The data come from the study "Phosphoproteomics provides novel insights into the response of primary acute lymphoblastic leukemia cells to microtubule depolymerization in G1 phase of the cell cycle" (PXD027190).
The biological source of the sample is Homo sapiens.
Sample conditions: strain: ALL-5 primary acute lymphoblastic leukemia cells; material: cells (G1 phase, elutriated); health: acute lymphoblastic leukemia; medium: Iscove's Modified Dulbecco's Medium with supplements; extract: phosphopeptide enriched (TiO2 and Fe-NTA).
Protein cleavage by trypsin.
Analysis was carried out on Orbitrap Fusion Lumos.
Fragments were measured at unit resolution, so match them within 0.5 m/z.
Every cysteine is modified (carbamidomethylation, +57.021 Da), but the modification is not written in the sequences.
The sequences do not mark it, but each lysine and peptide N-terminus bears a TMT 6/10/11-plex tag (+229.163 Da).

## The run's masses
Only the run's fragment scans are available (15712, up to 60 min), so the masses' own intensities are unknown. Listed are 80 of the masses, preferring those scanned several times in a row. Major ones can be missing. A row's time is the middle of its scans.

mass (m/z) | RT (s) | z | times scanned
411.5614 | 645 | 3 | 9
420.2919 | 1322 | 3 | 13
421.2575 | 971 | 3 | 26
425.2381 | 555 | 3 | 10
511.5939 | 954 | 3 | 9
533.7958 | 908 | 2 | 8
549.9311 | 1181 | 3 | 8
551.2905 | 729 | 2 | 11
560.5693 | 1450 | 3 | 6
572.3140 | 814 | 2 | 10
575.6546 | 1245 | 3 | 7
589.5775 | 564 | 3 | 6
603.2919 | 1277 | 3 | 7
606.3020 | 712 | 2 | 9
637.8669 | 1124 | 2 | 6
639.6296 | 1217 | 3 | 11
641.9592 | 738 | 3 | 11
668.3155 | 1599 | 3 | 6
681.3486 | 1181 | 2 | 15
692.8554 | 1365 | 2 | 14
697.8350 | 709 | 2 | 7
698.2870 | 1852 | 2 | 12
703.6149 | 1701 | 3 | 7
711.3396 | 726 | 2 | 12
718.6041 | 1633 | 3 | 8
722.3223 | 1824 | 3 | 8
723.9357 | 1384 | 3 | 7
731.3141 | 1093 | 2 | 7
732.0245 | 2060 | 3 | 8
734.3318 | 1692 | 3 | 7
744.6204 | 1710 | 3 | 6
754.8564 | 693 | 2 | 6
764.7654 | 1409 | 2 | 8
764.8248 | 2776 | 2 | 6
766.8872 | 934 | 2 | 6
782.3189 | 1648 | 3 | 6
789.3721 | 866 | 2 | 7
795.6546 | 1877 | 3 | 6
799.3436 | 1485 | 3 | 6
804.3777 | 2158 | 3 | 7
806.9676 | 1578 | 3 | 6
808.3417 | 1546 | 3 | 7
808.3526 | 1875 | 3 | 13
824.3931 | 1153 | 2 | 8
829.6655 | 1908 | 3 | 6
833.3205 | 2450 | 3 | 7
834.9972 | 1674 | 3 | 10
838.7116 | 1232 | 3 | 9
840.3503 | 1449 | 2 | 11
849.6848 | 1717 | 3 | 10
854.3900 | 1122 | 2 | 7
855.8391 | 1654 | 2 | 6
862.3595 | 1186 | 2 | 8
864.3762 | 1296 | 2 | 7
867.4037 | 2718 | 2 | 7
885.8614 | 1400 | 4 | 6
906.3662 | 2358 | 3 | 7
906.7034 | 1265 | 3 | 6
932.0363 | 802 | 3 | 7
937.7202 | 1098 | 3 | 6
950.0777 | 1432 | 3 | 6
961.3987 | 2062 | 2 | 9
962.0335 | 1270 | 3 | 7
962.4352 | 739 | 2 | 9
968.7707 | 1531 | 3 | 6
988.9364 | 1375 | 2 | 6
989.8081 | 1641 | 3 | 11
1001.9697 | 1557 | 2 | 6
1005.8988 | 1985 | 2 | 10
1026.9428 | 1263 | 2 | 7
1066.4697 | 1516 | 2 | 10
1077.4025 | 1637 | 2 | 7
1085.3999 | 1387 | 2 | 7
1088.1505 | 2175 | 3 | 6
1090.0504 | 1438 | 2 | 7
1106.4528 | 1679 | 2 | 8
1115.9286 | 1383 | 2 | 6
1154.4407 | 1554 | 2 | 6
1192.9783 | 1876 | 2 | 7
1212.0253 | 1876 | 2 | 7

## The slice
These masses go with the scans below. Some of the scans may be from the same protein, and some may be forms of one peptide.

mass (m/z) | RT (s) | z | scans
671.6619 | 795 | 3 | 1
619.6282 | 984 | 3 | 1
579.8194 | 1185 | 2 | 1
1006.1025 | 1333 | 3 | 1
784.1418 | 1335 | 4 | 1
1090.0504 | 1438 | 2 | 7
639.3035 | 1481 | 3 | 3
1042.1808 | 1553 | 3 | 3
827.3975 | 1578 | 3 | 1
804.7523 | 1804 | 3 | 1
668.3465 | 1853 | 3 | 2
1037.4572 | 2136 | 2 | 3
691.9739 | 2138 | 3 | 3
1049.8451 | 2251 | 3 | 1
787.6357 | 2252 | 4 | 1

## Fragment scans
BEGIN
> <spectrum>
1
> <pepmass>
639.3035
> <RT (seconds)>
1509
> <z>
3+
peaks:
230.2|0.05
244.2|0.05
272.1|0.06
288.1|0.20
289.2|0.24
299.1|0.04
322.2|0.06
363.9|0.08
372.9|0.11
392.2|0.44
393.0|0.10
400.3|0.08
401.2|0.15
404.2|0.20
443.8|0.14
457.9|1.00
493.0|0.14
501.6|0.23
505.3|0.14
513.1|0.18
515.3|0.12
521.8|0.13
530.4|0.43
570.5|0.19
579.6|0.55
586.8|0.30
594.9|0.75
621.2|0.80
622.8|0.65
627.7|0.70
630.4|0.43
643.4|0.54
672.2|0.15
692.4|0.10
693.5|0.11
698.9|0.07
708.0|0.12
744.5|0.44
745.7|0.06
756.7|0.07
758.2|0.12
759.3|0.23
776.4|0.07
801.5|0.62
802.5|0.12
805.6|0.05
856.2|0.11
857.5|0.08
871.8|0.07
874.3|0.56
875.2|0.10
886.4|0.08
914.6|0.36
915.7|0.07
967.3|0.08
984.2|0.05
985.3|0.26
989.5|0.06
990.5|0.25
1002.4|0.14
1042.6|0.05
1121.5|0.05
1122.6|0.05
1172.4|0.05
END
First choice: SNVLTGLQDSS(+79.97)TDNR
Probability correct: 90%
Lower-ranked matches: SNVLTGLQDSST(+79.97)DNR, probability 5%
Positional isomers that this scan does not fully resolve.
Protein: E3 SUMO-protein ligase CBX4 (CBX4, O00257)
Peak labels, taking the likeliest candidate: 272.1 [y2-NH3]; 289.2 [y2]; 322.2 [b4++]; 372.9 [b5++]; 401.2 [b6++]; 404.2 [y3]; 457.9 [b7++]; 501.6 [y8++]; 505.3 [y4]; 521.8 [b8++]; 530.4 [b3]; 570.5 [b9-H2O++]; 579.6 [b9++]; 586.8 [y10++]; 622.8 [b10++]; 643.4 [b4]; 672.2 [y5]; 708.0 [b12-H3PO4++]; 744.5 [b5]; 745.7 [b5 M+1]; 759.3 [y6]; 776.4 [y7-H3PO4]; 801.5 [b6]; 802.5 [b6 M+1]; 805.6 [b13-H2O++]; 856.2 [y7-H2O]; 874.3 [y7]; 875.2 [y7 M+1]; 914.6 [b7]; 915.7 [b7 M+1]; 985.3 [y8-NH3]; 1002.4 [y8]; 1042.6 [b8]; 1172.4 [y10]

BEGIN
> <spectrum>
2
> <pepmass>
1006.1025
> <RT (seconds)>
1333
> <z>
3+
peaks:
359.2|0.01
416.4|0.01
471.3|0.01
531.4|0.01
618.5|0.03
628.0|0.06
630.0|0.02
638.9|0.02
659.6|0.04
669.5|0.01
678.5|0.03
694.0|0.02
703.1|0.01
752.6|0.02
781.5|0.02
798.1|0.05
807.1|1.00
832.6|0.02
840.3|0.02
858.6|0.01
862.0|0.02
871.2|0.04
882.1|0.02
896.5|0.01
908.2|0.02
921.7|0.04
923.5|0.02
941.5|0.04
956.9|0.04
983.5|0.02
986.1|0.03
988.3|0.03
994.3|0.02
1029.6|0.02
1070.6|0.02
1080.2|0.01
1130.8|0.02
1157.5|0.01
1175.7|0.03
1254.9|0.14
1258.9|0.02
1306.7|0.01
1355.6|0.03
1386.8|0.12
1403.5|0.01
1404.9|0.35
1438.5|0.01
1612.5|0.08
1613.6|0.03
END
First choice: S(+79.97)SSSVTTSETQPCTPSSSDYSDLQR
Probability correct: 40%
Lower-ranked matches: SS(+79.97)SSVTTSETQPCTPSSSDYSDLQR, probability 35%; SSSS(+79.97)VTTSETQPCTPSSSDYSDLQR, probability 10%; SSS(+79.97)SVTTSETQPCTPSSSDYSDLQR, probability 10%
Positional isomers that this scan does not fully resolve.
Protein: Vasodilator-stimulated phosphoprotein (VASP, P50552)
Peak labels, taking the likeliest candidate: 618.5 [y5]; 628.0 [y11++]; 659.6 [b5-H3PO4]; 678.5 [y12++]; 781.5 [y6]; 798.1 [y14-H2O++]; 807.1 [y14++]; 871.2 [y15++]; 941.5 [b7-H2O]; 983.5 [y8]; 986.1 [y17++]; 1070.6 [y9]; 1175.7 [b9]; 1254.9 [y11]; 1306.7 [b11-H3PO4]; 1355.6 [y12]; 1386.8 [b11-H2O]; 1404.9 [b11]

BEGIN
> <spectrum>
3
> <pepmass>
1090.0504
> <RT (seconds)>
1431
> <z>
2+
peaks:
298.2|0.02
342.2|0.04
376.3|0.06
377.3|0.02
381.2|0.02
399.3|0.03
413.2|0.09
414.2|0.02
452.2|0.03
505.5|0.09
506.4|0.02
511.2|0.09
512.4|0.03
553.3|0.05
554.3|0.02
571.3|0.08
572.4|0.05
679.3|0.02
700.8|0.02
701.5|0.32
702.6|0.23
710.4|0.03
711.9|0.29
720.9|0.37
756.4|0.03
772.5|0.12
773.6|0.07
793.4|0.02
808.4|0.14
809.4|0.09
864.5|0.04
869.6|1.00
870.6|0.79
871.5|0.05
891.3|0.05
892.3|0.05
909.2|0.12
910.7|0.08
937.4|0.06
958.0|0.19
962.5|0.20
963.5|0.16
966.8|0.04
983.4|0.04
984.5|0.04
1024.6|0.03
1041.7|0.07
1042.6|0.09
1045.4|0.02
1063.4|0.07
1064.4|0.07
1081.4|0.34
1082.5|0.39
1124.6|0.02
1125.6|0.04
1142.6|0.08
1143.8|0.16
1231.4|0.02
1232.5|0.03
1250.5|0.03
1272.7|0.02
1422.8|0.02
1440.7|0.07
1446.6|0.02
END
First choice: none found

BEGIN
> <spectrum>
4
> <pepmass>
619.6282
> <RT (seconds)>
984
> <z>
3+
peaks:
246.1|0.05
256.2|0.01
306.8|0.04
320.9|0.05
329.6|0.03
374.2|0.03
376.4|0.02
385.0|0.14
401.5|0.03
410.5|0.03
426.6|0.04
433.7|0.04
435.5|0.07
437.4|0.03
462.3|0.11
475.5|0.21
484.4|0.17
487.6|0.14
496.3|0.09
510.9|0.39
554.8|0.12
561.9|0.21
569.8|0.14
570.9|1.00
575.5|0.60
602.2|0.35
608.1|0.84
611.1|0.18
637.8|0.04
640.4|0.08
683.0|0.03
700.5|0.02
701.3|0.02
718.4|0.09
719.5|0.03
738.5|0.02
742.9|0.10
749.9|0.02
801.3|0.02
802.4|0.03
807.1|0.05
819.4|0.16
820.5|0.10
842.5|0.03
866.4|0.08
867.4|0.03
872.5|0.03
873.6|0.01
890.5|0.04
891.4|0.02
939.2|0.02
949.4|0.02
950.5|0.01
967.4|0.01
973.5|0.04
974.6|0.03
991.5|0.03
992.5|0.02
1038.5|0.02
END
First choice: NNS(+79.97)LQTATENTQAR
Probability correct: 99%
Protein: FK506-binding protein 15 (FKBP15, Q5T1M5)
Peak labels: 246.1 [y2]; 374.2 [y3]; 385.0 [b5-H3PO4++]; 484.4 [b6++]; 496.3 [y9++]; 510.9 [b7-H2O++]; 640.4 [b4-H3PO4]; 683.0 [b10-H2O++]; 718.4 [y6]; 719.5 [y6 M+1]; 738.5 [b4]; 802.4 [y7-NH3]; 819.4 [y7]; 820.5 [y7 M+1]; 866.4 [b5]; 867.4 [b5 M+1]; 890.5 [y8]; 891.4 [y8 M+1]; 973.5 [y9-H2O]; 974.6 [y9-H2O M+1]; 991.5 [y9]; 992.5 [y9 M+1]; 1038.5 [b7]

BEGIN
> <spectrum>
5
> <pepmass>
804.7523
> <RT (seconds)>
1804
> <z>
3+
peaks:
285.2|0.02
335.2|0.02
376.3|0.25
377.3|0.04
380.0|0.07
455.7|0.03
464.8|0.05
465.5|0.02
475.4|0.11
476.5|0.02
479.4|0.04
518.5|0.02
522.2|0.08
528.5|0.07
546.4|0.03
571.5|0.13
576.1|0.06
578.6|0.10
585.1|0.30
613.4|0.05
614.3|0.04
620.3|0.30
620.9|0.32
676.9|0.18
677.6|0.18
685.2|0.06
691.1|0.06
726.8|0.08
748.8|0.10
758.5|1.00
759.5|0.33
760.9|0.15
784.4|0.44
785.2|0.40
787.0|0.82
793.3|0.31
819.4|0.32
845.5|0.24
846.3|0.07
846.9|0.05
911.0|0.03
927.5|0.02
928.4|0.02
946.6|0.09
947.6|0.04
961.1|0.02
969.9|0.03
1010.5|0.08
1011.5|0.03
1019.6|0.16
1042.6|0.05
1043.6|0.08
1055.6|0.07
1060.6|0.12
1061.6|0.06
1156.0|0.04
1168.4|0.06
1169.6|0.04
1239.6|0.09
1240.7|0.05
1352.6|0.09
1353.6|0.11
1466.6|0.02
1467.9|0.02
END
First choice: SNSLS(+79.97)EQLAINTSPDAVK
Probability correct: 70%
Lower-ranked matches: SNS(+79.97)LSEQLAINTSPDAVK, probability 15%; S(+79.97)NSLSEQLAINTSPDAVK, probability 15%
Positional isomers that this scan does not fully resolve.
Protein: FK506-binding protein 15 (FKBP15, Q5T1M5)
Peak labels, taking the likeliest candidate: 376.3 [y1]; 377.3 [y1 M+1]; 380.0 [y5++]; 475.4 [y2]; 476.5 [y2 M+1]; 546.4 [y3]; 571.5 [b9-H3PO4++]; 613.4 [b4-H2O]; 620.3 [b9++]; 676.9 [b10++]; 758.5 [y5]; 759.5 [y5 M+1]; 784.4 [b12++]; 845.5 [y6]; 927.5 [b6]; 946.6 [y7]; 947.6 [y7 M+1]; 1010.5 [b17-H2O++ or b17-NH3++]; 1042.6 [y8-H2O]; 1043.6 [y8-NH3]; 1055.6 [b7]; 1060.6 [y8]; 1061.6 [y8 M+1]; 1168.4 [b8]; 1169.6 [b8 M+1]; 1239.6 [b9]; 1240.7 [b9 M+1]; 1352.6 [b10]; 1467.9 [y12-H2O]

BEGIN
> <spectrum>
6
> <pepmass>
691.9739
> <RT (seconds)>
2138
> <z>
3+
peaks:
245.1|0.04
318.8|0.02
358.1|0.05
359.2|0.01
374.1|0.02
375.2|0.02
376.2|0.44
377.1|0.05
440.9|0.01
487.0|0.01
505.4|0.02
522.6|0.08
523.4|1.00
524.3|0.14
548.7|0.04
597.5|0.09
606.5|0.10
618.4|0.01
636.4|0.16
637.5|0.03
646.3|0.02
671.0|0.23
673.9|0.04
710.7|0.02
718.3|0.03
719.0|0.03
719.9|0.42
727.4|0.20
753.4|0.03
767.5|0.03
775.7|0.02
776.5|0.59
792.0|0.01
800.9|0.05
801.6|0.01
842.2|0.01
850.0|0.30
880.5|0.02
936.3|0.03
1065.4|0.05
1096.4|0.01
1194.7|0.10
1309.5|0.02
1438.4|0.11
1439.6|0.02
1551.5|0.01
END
First choice: S(+79.97)SLS(+79.97)GDEEDELFK
Probability correct: 35%
Lower-ranked matches: SS(+79.97)LS(+79.97)GDEEDELFK, probability 30%; S(+79.97)S(+79.97)LSGDEEDELFK, probability 30%
Positional isomers that this scan does not fully resolve.
Protein: FK506-binding protein 15 (FKBP15, Q5T1M5)
Peak labels, taking the likeliest candidate: 376.2 [y1]; 377.1 [y1 M+1]; 523.4 [y2]; 524.3 [y2 M+1]; 548.7 [b8-H3PO4++]; 597.5 [b8++ or b3]; 606.5 [b9-H3PO4++]; 636.4 [y3]; 637.5 [y3 M+1]; 671.0 [b10-H3PO4++]; 719.9 [b10++]; 727.4 [b11-H3PO4++]; 767.5 [b11-H2O++]; 776.5 [b11++]; 800.9 [b12-H3PO4++]; 850.0 [b12++]; 880.5 [y5]; 936.3 [b6]; 1065.4 [b7]; 1096.4 [b8-H3PO4]; 1309.5 [b9]; 1438.4 [b10]; 1551.5 [b11]

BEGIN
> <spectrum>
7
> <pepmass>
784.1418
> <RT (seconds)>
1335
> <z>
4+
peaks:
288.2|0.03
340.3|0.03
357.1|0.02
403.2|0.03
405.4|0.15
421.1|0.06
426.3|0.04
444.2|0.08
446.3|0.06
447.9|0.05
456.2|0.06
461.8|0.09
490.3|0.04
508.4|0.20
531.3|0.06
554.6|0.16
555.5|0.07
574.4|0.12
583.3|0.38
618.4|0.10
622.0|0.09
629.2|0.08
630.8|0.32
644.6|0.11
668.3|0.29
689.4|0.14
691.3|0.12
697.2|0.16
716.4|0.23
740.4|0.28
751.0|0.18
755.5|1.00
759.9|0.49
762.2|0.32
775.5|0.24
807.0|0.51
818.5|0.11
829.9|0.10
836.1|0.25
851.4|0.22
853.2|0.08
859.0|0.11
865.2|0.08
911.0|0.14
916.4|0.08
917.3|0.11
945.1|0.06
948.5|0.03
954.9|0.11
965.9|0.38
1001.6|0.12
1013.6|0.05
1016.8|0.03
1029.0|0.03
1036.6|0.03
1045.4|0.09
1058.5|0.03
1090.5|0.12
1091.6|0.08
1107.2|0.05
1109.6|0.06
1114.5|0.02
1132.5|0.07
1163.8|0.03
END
First choice: TDHPEIGEGKPTPALSEEASSSS(+79.97)IR
Probability correct: 65%
Lower-ranked matches: TDHPEIGEGKPTPALSEEASSS(+79.97)SIR, probability 30%; TDHPEIGEGKPTPALSEEASS(+79.97)SSIR, probability 5%
Positional isomers that this scan does not fully resolve.
Protein: MICOS complex subunit MIC60 (IMMT, Q16891)
Peak labels, taking the likeliest candidate: 288.2 [y2]; 357.1 [y3-H3PO4]; 405.4 [b5++]; 444.2 [y4-H3PO4]; 446.3 [b2]; 461.8 [b6++]; 490.3 [b7++]; 531.3 [y5-H3PO4]; 554.6 [b8++]; 583.3 [b3]; 618.4 [y6-H3PO4]; 629.2 [y5]; 630.8 [b14+++]; 668.3 [b15+++]; 689.4 [y7-H3PO4]; 697.2 [b16+++]; 716.4 [y6]; 740.4 [b17+++]; 759.9 [precursor-H3PO4++++]; 762.2 [b10++]; 836.1 [b20+++]; 851.4 [y22+++]; 916.4 [y8]; 945.1 [b14++]; 1001.6 [b15++]; 1013.6 [y17++]; 1029.0 [y18-H3PO4++]; 1045.4 [y9]; 1090.5 [b8-H2O]; 1091.6 [b8-H2O M+1]; 1109.6 [b17++]; 1132.5 [y10]

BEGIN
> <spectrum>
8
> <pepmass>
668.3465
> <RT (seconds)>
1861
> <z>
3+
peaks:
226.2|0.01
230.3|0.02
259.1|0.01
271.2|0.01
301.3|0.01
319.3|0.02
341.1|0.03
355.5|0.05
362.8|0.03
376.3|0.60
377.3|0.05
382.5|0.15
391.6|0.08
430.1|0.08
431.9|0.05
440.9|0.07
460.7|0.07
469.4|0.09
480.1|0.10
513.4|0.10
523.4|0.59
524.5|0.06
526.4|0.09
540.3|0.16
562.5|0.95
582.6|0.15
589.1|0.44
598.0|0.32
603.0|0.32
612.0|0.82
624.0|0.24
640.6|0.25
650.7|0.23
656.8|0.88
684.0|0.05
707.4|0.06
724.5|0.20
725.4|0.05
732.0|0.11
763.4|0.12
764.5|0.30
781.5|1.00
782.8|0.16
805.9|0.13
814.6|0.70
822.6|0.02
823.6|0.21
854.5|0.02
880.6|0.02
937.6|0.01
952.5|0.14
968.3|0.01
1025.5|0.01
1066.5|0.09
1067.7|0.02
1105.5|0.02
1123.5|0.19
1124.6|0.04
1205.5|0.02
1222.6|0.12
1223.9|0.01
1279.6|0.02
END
First choice: ALS(+79.97)LEENGVGSNFK
Probability correct: 99%
Protein: Dedicator of cytokinesis protein 8 (DOCK8, Q8NF50)
Peak labels: 301.3 [b1]; 362.8 [y4++]; 376.3 [y1]; 377.3 [y1 M+1]; 440.9 [y6++]; 469.4 [y7++]; 513.4 [b8-H3PO4++]; 523.4 [y2]; 524.5 [y2 M+1]; 526.4 [y8++]; 562.5 [b8++]; 603.0 [b9-H2O++]; 612.0 [b9++]; 640.6 [b10++]; 684.0 [b11++]; 707.4 [y4-NH3]; 724.5 [y4]; 732.0 [b12-H2O++]; 763.4 [y5-H2O]; 781.5 [y5]; 805.9 [b13-H2O++ or b13-NH3++]; 814.6 [b13++]; 854.5 [b6-H3PO4]; 880.6 [y6]; 937.6 [y7]; 952.5 [b6]; 1025.5 [b8-H3PO4]; 1066.5 [b7]; 1067.7 [b7 M+1]; 1105.5 [b8-H2O]; 1123.5 [b8]; 1222.6 [b9]; 1279.6 [b10]

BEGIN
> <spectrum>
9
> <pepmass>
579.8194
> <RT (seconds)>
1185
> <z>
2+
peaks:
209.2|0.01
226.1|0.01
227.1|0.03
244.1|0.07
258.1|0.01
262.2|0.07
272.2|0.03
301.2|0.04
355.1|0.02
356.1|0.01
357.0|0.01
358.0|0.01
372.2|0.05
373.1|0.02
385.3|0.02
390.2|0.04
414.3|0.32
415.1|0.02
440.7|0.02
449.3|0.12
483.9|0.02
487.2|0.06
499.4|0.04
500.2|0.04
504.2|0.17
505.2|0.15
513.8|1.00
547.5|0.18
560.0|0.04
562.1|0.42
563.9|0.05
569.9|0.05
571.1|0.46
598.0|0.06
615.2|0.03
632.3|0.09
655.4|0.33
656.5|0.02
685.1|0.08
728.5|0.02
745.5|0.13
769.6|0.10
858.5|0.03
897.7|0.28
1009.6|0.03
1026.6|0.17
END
First choice: AILQNQEN
Probability correct: 99%
Protein: DNA dC->dU-editing enzyme APOBEC-3G (APOBEC3G, Q9HC16)
Peak labels: 244.1 [y2-H2O]; 262.2 [y2]; 301.2 [b1]; 372.2 [y3-H2O]; 390.2 [y3]; 414.3 [b2]; 487.2 [y4-NH3]; 499.4 [a3]; 504.2 [y4]; 571.1 [precursor-H2O++]; 615.2 [y5-NH3]; 632.3 [y5]; 655.4 [b4]; 656.5 [b4 M+1]; 745.5 [y6]; 769.6 [b5]; 858.5 [y7]; 897.7 [b6]; 1009.6 [b7-NH3]; 1026.6 [b7]

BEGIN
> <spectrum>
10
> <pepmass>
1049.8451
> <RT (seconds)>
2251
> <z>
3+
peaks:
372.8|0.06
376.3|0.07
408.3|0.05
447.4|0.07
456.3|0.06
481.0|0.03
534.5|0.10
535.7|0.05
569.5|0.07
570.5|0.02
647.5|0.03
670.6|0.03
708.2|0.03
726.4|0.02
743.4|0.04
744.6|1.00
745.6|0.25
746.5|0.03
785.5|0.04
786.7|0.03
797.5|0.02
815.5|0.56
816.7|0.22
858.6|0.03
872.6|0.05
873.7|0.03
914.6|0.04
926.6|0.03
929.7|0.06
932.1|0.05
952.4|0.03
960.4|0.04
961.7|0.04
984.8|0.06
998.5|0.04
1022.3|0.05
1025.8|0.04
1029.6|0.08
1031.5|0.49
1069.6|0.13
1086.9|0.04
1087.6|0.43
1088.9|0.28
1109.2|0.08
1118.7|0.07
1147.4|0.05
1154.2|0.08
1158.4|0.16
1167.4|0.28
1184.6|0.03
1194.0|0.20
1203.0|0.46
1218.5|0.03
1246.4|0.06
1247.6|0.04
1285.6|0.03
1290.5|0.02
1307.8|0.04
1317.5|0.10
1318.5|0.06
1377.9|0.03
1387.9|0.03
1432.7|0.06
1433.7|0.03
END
First choice: LILTDSGSAPTFCS(+79.97)DDEDVAPLSAK
Probability correct: 95%
Protein: Protein FAM193A (FAM193A, P78312)
Peak labels: 372.8 [y5++]; 376.3 [y1]; 408.3 [y6++]; 447.4 [y2]; 456.3 [b2]; 534.5 [y3]; 569.5 [b3]; 570.5 [b3 M+1]; 647.5 [y4]; 670.6 [b4]; 744.6 [y5]; 745.6 [y5 M+1]; 785.5 [b5]; 786.7 [b5 M+1]; 815.5 [y6]; 816.7 [y6 M+1]; 858.6 [y13++]; 872.6 [b6]; 873.7 [b6 M+1]; 914.6 [y7]; 929.7 [b7]; 932.1 [y14++]; 1029.6 [y8]; 1069.6 [b9-H2O]; 1087.6 [b9]; 1158.4 [b19-H2O++ or y9]; 1167.4 [b19++]; 1184.6 [b10]; 1203.0 [b20++]; 1285.6 [b11]; 1307.8 [b22++]; 1432.7 [b12]; 1433.7 [b12 M+1]

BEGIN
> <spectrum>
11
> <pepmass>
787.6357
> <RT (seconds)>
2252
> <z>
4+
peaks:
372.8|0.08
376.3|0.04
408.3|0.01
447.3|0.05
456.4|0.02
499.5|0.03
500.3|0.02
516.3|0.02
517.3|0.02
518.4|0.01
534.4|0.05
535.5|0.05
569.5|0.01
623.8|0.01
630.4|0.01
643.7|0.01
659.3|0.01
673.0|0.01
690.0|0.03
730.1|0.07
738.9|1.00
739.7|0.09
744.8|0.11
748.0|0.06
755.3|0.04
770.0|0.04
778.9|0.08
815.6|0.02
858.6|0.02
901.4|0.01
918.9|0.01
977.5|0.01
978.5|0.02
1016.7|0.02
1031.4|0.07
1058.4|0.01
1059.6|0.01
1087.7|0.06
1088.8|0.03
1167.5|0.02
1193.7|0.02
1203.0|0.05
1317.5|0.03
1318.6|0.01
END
The same neutral mass as scan 10, in a different charge state and at about the same time. Shared peaks include scan 10's b2, b3, b9, y1, y2, y3 and y5++.
First choice: LILTDSGSAPTFCS(+79.97)DDEDVAPLSAK
Probability correct: 70%
Lower-ranked matches: LILTDSGSAPT(+79.97)FCSDDEDVAPLSAK, probability 10%; LILTDS(+79.97)GSAPTFCSDDEDVAPLSAK, probability 5%; something unlisted, probability 15%
Positional isomers that this scan does not fully resolve.
Protein: Protein FAM193A (FAM193A, P78312)
Peak labels, taking the likeliest candidate: 372.8 [y5++]; 376.3 [y1]; 447.3 [y2]; 456.4 [b2]; 517.3 [y3-NH3]; 534.4 [y3]; 569.5 [b3]; 1087.7 [b9]; 1088.8 [b9 M+1]; 1193.7 [b20-H2O++]

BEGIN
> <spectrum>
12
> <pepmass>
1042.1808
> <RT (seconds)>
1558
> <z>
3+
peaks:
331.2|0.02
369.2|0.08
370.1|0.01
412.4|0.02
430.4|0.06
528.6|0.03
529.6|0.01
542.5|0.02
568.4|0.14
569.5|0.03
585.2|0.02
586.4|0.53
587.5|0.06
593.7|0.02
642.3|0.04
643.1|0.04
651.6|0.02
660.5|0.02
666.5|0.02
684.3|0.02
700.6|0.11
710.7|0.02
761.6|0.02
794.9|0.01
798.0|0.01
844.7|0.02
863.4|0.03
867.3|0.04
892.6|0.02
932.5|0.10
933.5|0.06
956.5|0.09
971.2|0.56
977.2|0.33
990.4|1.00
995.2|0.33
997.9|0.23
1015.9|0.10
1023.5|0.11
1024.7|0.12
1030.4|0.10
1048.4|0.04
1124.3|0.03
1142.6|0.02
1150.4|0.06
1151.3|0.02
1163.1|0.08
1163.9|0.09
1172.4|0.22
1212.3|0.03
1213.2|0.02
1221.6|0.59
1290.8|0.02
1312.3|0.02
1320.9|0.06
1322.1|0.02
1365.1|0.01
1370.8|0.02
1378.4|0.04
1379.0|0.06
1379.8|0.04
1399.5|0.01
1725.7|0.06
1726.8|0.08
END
First choice: TVSS(+79.97)PPTS(+79.97)PRPGSAATVSASTSNIIPPR
Probability correct: 70%
Lower-ranked matches: TVS(+79.97)SPPTS(+79.97)PRPGSAATVSASTSNIIPPR, probability 15%; something unlisted, probability 15%
Positional isomers that this scan does not fully resolve.
Protein: Signal recognition particle subunit SRP72 (SRP72, O76094)
Peak labels, taking the likeliest candidate: 331.2 [b1]; 369.2 [y3]; 370.1 [y3 M+1]; 430.4 [b2]; 528.6 [y10++]; 586.4 [b4-H3PO4]; 587.5 [b4-H3PO4 M+1]; 700.6 [b10++]; 863.4 [y18++]; 932.5 [y27+++ or y19-H2O++]; 990.4 [y20++]; 1024.7 [y21-H3PO4++]; 1048.4 [b8-H3PO4]; 1142.6 [y11]; 1163.9 [y23-H2O++ or y23-NH3++]; 1172.4 [y24-H3PO4++ or y23++]; 1212.3 [y24-H2O++]; 1221.6 [y24++]; 1378.4 [b26-H3PO4++]; 1379.0 [b25++]; 1725.7 [y18]; 1726.8 [y18 M+1]

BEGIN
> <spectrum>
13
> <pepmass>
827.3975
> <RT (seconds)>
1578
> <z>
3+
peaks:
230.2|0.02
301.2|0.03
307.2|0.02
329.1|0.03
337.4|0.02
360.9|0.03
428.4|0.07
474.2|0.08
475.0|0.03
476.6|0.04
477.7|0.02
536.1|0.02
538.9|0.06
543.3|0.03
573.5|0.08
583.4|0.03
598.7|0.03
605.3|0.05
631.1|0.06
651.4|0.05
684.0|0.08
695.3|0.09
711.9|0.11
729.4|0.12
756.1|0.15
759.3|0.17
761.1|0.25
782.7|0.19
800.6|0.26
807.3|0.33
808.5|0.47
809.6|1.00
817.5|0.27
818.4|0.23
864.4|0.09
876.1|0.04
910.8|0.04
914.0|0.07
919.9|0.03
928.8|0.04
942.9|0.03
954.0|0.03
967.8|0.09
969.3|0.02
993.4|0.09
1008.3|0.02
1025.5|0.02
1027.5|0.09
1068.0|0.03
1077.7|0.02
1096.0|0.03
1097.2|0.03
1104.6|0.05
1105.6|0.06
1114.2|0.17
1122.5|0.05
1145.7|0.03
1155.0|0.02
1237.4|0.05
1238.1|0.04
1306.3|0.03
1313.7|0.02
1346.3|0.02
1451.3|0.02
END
First choice: VFCVEEEDS(+79.97)ESSLQKR
Probability correct: 80%
Lower-ranked matches: VFCVEEEDSESS(+79.97)LQKR, probability 10%; VFCVEEEDSES(+79.97)SLQKR, probability 10%
Positional isomers that this scan does not fully resolve.
Protein: Ribosomal RNA processing protein 1 homolog B (RRP1B, Q14684)
Peak labels, taking the likeliest candidate: 301.2 [a1]; 329.1 [b1]; 474.2 [y6++]; 538.9 [y7++]; 573.5 [y8-H3PO4++]; 631.1 [y9-H3PO4++]; 695.3 [y10-H3PO4++]; 808.5 [y11++]; 864.4 [b5]; 914.0 [y13-H2O++]; 954.0 [y14-H3PO4++]; 993.4 [b6]; 1027.5 [y15-H3PO4++]; 1122.5 [b7]; 1145.7 [y8-H3PO4]; 1237.4 [b8]

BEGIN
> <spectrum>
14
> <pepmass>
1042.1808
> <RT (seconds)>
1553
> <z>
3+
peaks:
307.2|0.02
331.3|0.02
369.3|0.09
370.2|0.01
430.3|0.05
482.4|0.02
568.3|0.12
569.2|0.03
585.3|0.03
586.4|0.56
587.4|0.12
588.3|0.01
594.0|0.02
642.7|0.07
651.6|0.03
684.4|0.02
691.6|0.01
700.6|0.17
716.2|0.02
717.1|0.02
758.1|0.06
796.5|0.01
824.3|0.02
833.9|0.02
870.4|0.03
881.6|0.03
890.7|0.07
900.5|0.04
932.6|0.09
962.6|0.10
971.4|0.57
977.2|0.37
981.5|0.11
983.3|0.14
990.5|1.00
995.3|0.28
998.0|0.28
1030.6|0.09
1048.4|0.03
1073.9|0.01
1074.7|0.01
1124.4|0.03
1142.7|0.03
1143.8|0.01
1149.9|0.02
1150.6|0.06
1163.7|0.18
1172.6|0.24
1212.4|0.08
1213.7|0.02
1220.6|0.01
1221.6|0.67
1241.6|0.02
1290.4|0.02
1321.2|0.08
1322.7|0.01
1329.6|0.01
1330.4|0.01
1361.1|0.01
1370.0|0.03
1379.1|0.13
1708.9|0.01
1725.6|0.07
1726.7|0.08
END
First choice: TVSS(+79.97)PPTS(+79.97)PRPGSAATVSASTSNIIPPR
Probability correct: 65%
Lower-ranked matches: TVS(+79.97)SPPTS(+79.97)PRPGSAATVSASTSNIIPPR, probability 15%; something unlisted, probability 20%
Positional isomers that this scan does not fully resolve.
Protein: Signal recognition particle subunit SRP72 (SRP72, O76094), if the peptide is right
Peak labels, taking the likeliest candidate: 331.3 [b1]; 369.3 [y3]; 370.2 [y3 M+1]; 430.3 [b2]; 586.4 [b4-H3PO4]; 587.4 [b4-H3PO4 M+1]; 651.6 [b10-H3PO4++]; 684.4 [b4]; 700.6 [b10++]; 717.1 [y22-H3PO4+++]; 870.4 [y25+++]; 881.6 [b7-H3PO4]; 981.5 [y20-NH3++ or y20-H2O++]; 983.3 [b17-H2O++]; 990.5 [y20++]; 1048.4 [b8-H3PO4]; 1142.7 [y11]; 1143.8 [y11 M+1]; 1163.7 [y23-H2O++]; 1172.6 [y23++]; 1212.4 [y24-H2O++ or y24-NH3++]; 1221.6 [y24++]; 1241.6 [y12]; 1379.1 [b25++]

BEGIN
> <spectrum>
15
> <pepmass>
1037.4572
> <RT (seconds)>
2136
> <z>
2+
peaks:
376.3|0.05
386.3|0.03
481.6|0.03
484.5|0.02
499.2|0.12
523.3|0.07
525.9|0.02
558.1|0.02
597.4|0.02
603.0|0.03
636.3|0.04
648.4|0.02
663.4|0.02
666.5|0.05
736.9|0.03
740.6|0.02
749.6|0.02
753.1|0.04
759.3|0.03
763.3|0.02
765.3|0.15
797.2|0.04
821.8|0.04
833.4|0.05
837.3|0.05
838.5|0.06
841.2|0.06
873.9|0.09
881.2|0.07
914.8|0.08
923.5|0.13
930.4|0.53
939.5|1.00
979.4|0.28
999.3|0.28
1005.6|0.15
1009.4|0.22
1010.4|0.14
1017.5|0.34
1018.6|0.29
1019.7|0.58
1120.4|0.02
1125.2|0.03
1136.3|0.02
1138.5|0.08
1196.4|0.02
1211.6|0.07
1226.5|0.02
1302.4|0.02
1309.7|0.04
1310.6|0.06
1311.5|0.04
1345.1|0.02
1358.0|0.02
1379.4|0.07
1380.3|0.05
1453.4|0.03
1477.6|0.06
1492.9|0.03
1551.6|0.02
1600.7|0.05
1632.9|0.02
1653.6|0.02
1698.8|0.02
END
First choice: S(+79.97)SLS(+79.97)GDEEDELFK
Probability correct: 70%
Lower-ranked matches: SS(+79.97)LS(+79.97)GDEEDELFK, probability 30%
Positional isomers that this scan does not fully resolve.
Protein: FK506-binding protein 15 (FKBP15, Q5T1M5)
Peak labels, taking the likeliest candidate: 376.3 [y1]; 386.3 [b2-H3PO4]; 499.2 [b3-H3PO4]; 523.3 [y2]; 636.3 [y3]; 765.3 [y4]; 838.5 [b6-H3PO4]; 1009.4 [y6]; 1010.4 [y6 M+1]; 1138.5 [y7]; 1211.6 [b9-H3PO4]; 1310.6 [y9]; 1311.5 [y9 M+1]; 1379.4 [y10-H3PO4]; 1380.3 [y10-H3PO4 M+1]; 1453.4 [b11-H3PO4]; 1477.6 [y10]; 1551.6 [b11]; 1600.7 [b12-H3PO4]

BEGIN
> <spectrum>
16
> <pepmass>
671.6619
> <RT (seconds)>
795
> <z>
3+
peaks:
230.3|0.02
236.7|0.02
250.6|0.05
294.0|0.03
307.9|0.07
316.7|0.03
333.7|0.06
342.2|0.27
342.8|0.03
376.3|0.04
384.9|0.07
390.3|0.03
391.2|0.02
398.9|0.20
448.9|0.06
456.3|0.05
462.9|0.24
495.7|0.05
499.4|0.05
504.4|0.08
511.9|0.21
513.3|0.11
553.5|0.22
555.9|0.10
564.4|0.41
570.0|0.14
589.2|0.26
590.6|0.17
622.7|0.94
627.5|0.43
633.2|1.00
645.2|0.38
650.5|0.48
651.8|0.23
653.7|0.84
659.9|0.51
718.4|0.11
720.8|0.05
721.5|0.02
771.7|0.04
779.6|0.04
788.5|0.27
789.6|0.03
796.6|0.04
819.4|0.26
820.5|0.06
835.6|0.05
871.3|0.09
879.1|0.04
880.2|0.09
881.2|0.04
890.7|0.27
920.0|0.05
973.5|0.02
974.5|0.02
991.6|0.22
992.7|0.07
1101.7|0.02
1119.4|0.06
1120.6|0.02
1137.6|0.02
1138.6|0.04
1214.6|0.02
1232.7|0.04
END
Compared with scan 4, this peptide measures about 156.10 Da heavier. The peaks in common include that scan's y6, y7, y8 and y9.
First choice: RNNS(+79.97)LQTATENTQAR
Probability correct: 99%
Protein: FK506-binding protein 15 (FKBP15, Q5T1M5)
Peak labels: 307.9 [b3++]; 342.2 [b4-H3PO4++]; 398.9 [b5-H3PO4++]; 462.9 [b6-H3PO4++]; 511.9 [b6++]; 513.3 [b7-H3PO4++]; 553.5 [b7-H2O++]; 589.2 [y5]; 718.4 [y6]; 720.8 [b11-H3PO4++]; 771.7 [b12-H3PO4++]; 796.6 [b5-H3PO4]; 819.4 [y7]; 835.6 [b13-H3PO4++]; 871.3 [b14-H3PO4++]; 890.7 [y8]; 920.0 [b14++]; 991.6 [y9]; 992.7 [y9 M+1]; 1119.4 [y10]; 1120.6 [y10 M+1]; 1232.7 [y11]

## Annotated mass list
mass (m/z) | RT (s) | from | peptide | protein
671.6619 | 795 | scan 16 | RNNS(+79.97)LQTATENTQAR | FKBP15
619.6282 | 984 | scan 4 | NNS(+79.97)LQTATENTQAR | FKBP15
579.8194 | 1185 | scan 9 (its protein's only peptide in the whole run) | AILQNQEN | APOBEC3G (rests on one peptide)
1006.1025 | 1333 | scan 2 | S(+79.97)SSSVTTSETQPCTPSSSDYSDLQR (site uncertain) | VASP
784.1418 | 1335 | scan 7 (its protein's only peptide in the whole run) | TDHPEIGEGKPTPALSEEASSSS(+79.97)IR (site uncertain) | IMMT (rests on one peptide)
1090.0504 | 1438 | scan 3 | unknown | -
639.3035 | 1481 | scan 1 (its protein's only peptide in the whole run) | SNVLTGLQDSS(+79.97)TDNR (site uncertain) | CBX4 (rests on one peptide)
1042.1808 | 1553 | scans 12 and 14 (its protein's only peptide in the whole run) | TVSS(+79.97)PPTS(+79.97)PRPGSAATVSASTSNIIPPR (site uncertain) | SRP72 (rests on one peptide)
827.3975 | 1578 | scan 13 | VFCVEEEDS(+79.97)ESSLQKR (site uncertain) | RRP1B
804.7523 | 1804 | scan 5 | SNSLS(+79.97)EQLAINTSPDAVK (site uncertain) | FKBP15
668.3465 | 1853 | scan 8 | ALS(+79.97)LEENGVGSNFK | DOCK8
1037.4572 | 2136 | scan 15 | S(+79.97)SLS(+79.97)GDEEDELFK (site uncertain) | FKBP15
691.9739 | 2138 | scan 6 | S(+79.97)SLS(+79.97)GDEEDELFK (site uncertain) | FKBP15
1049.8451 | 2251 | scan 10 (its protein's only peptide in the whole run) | LILTDSGSAPTFCS(+79.97)DDEDVAPLSAK | FAM193A (rests on one peptide)
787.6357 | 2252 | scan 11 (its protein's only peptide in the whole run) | LILTDSGSAPTFCS(+79.97)DDEDVAPLSAK (site uncertain) | FAM193A (rests on one peptide)

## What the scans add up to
- Scans 4, 5, 6, 15 and 16: 4 peptides of FK506-binding protein 15 (FKBP15, Q5T1M5). These scans cover residues 344-361, 616-630 and 1161-1173 of its 1219 residues.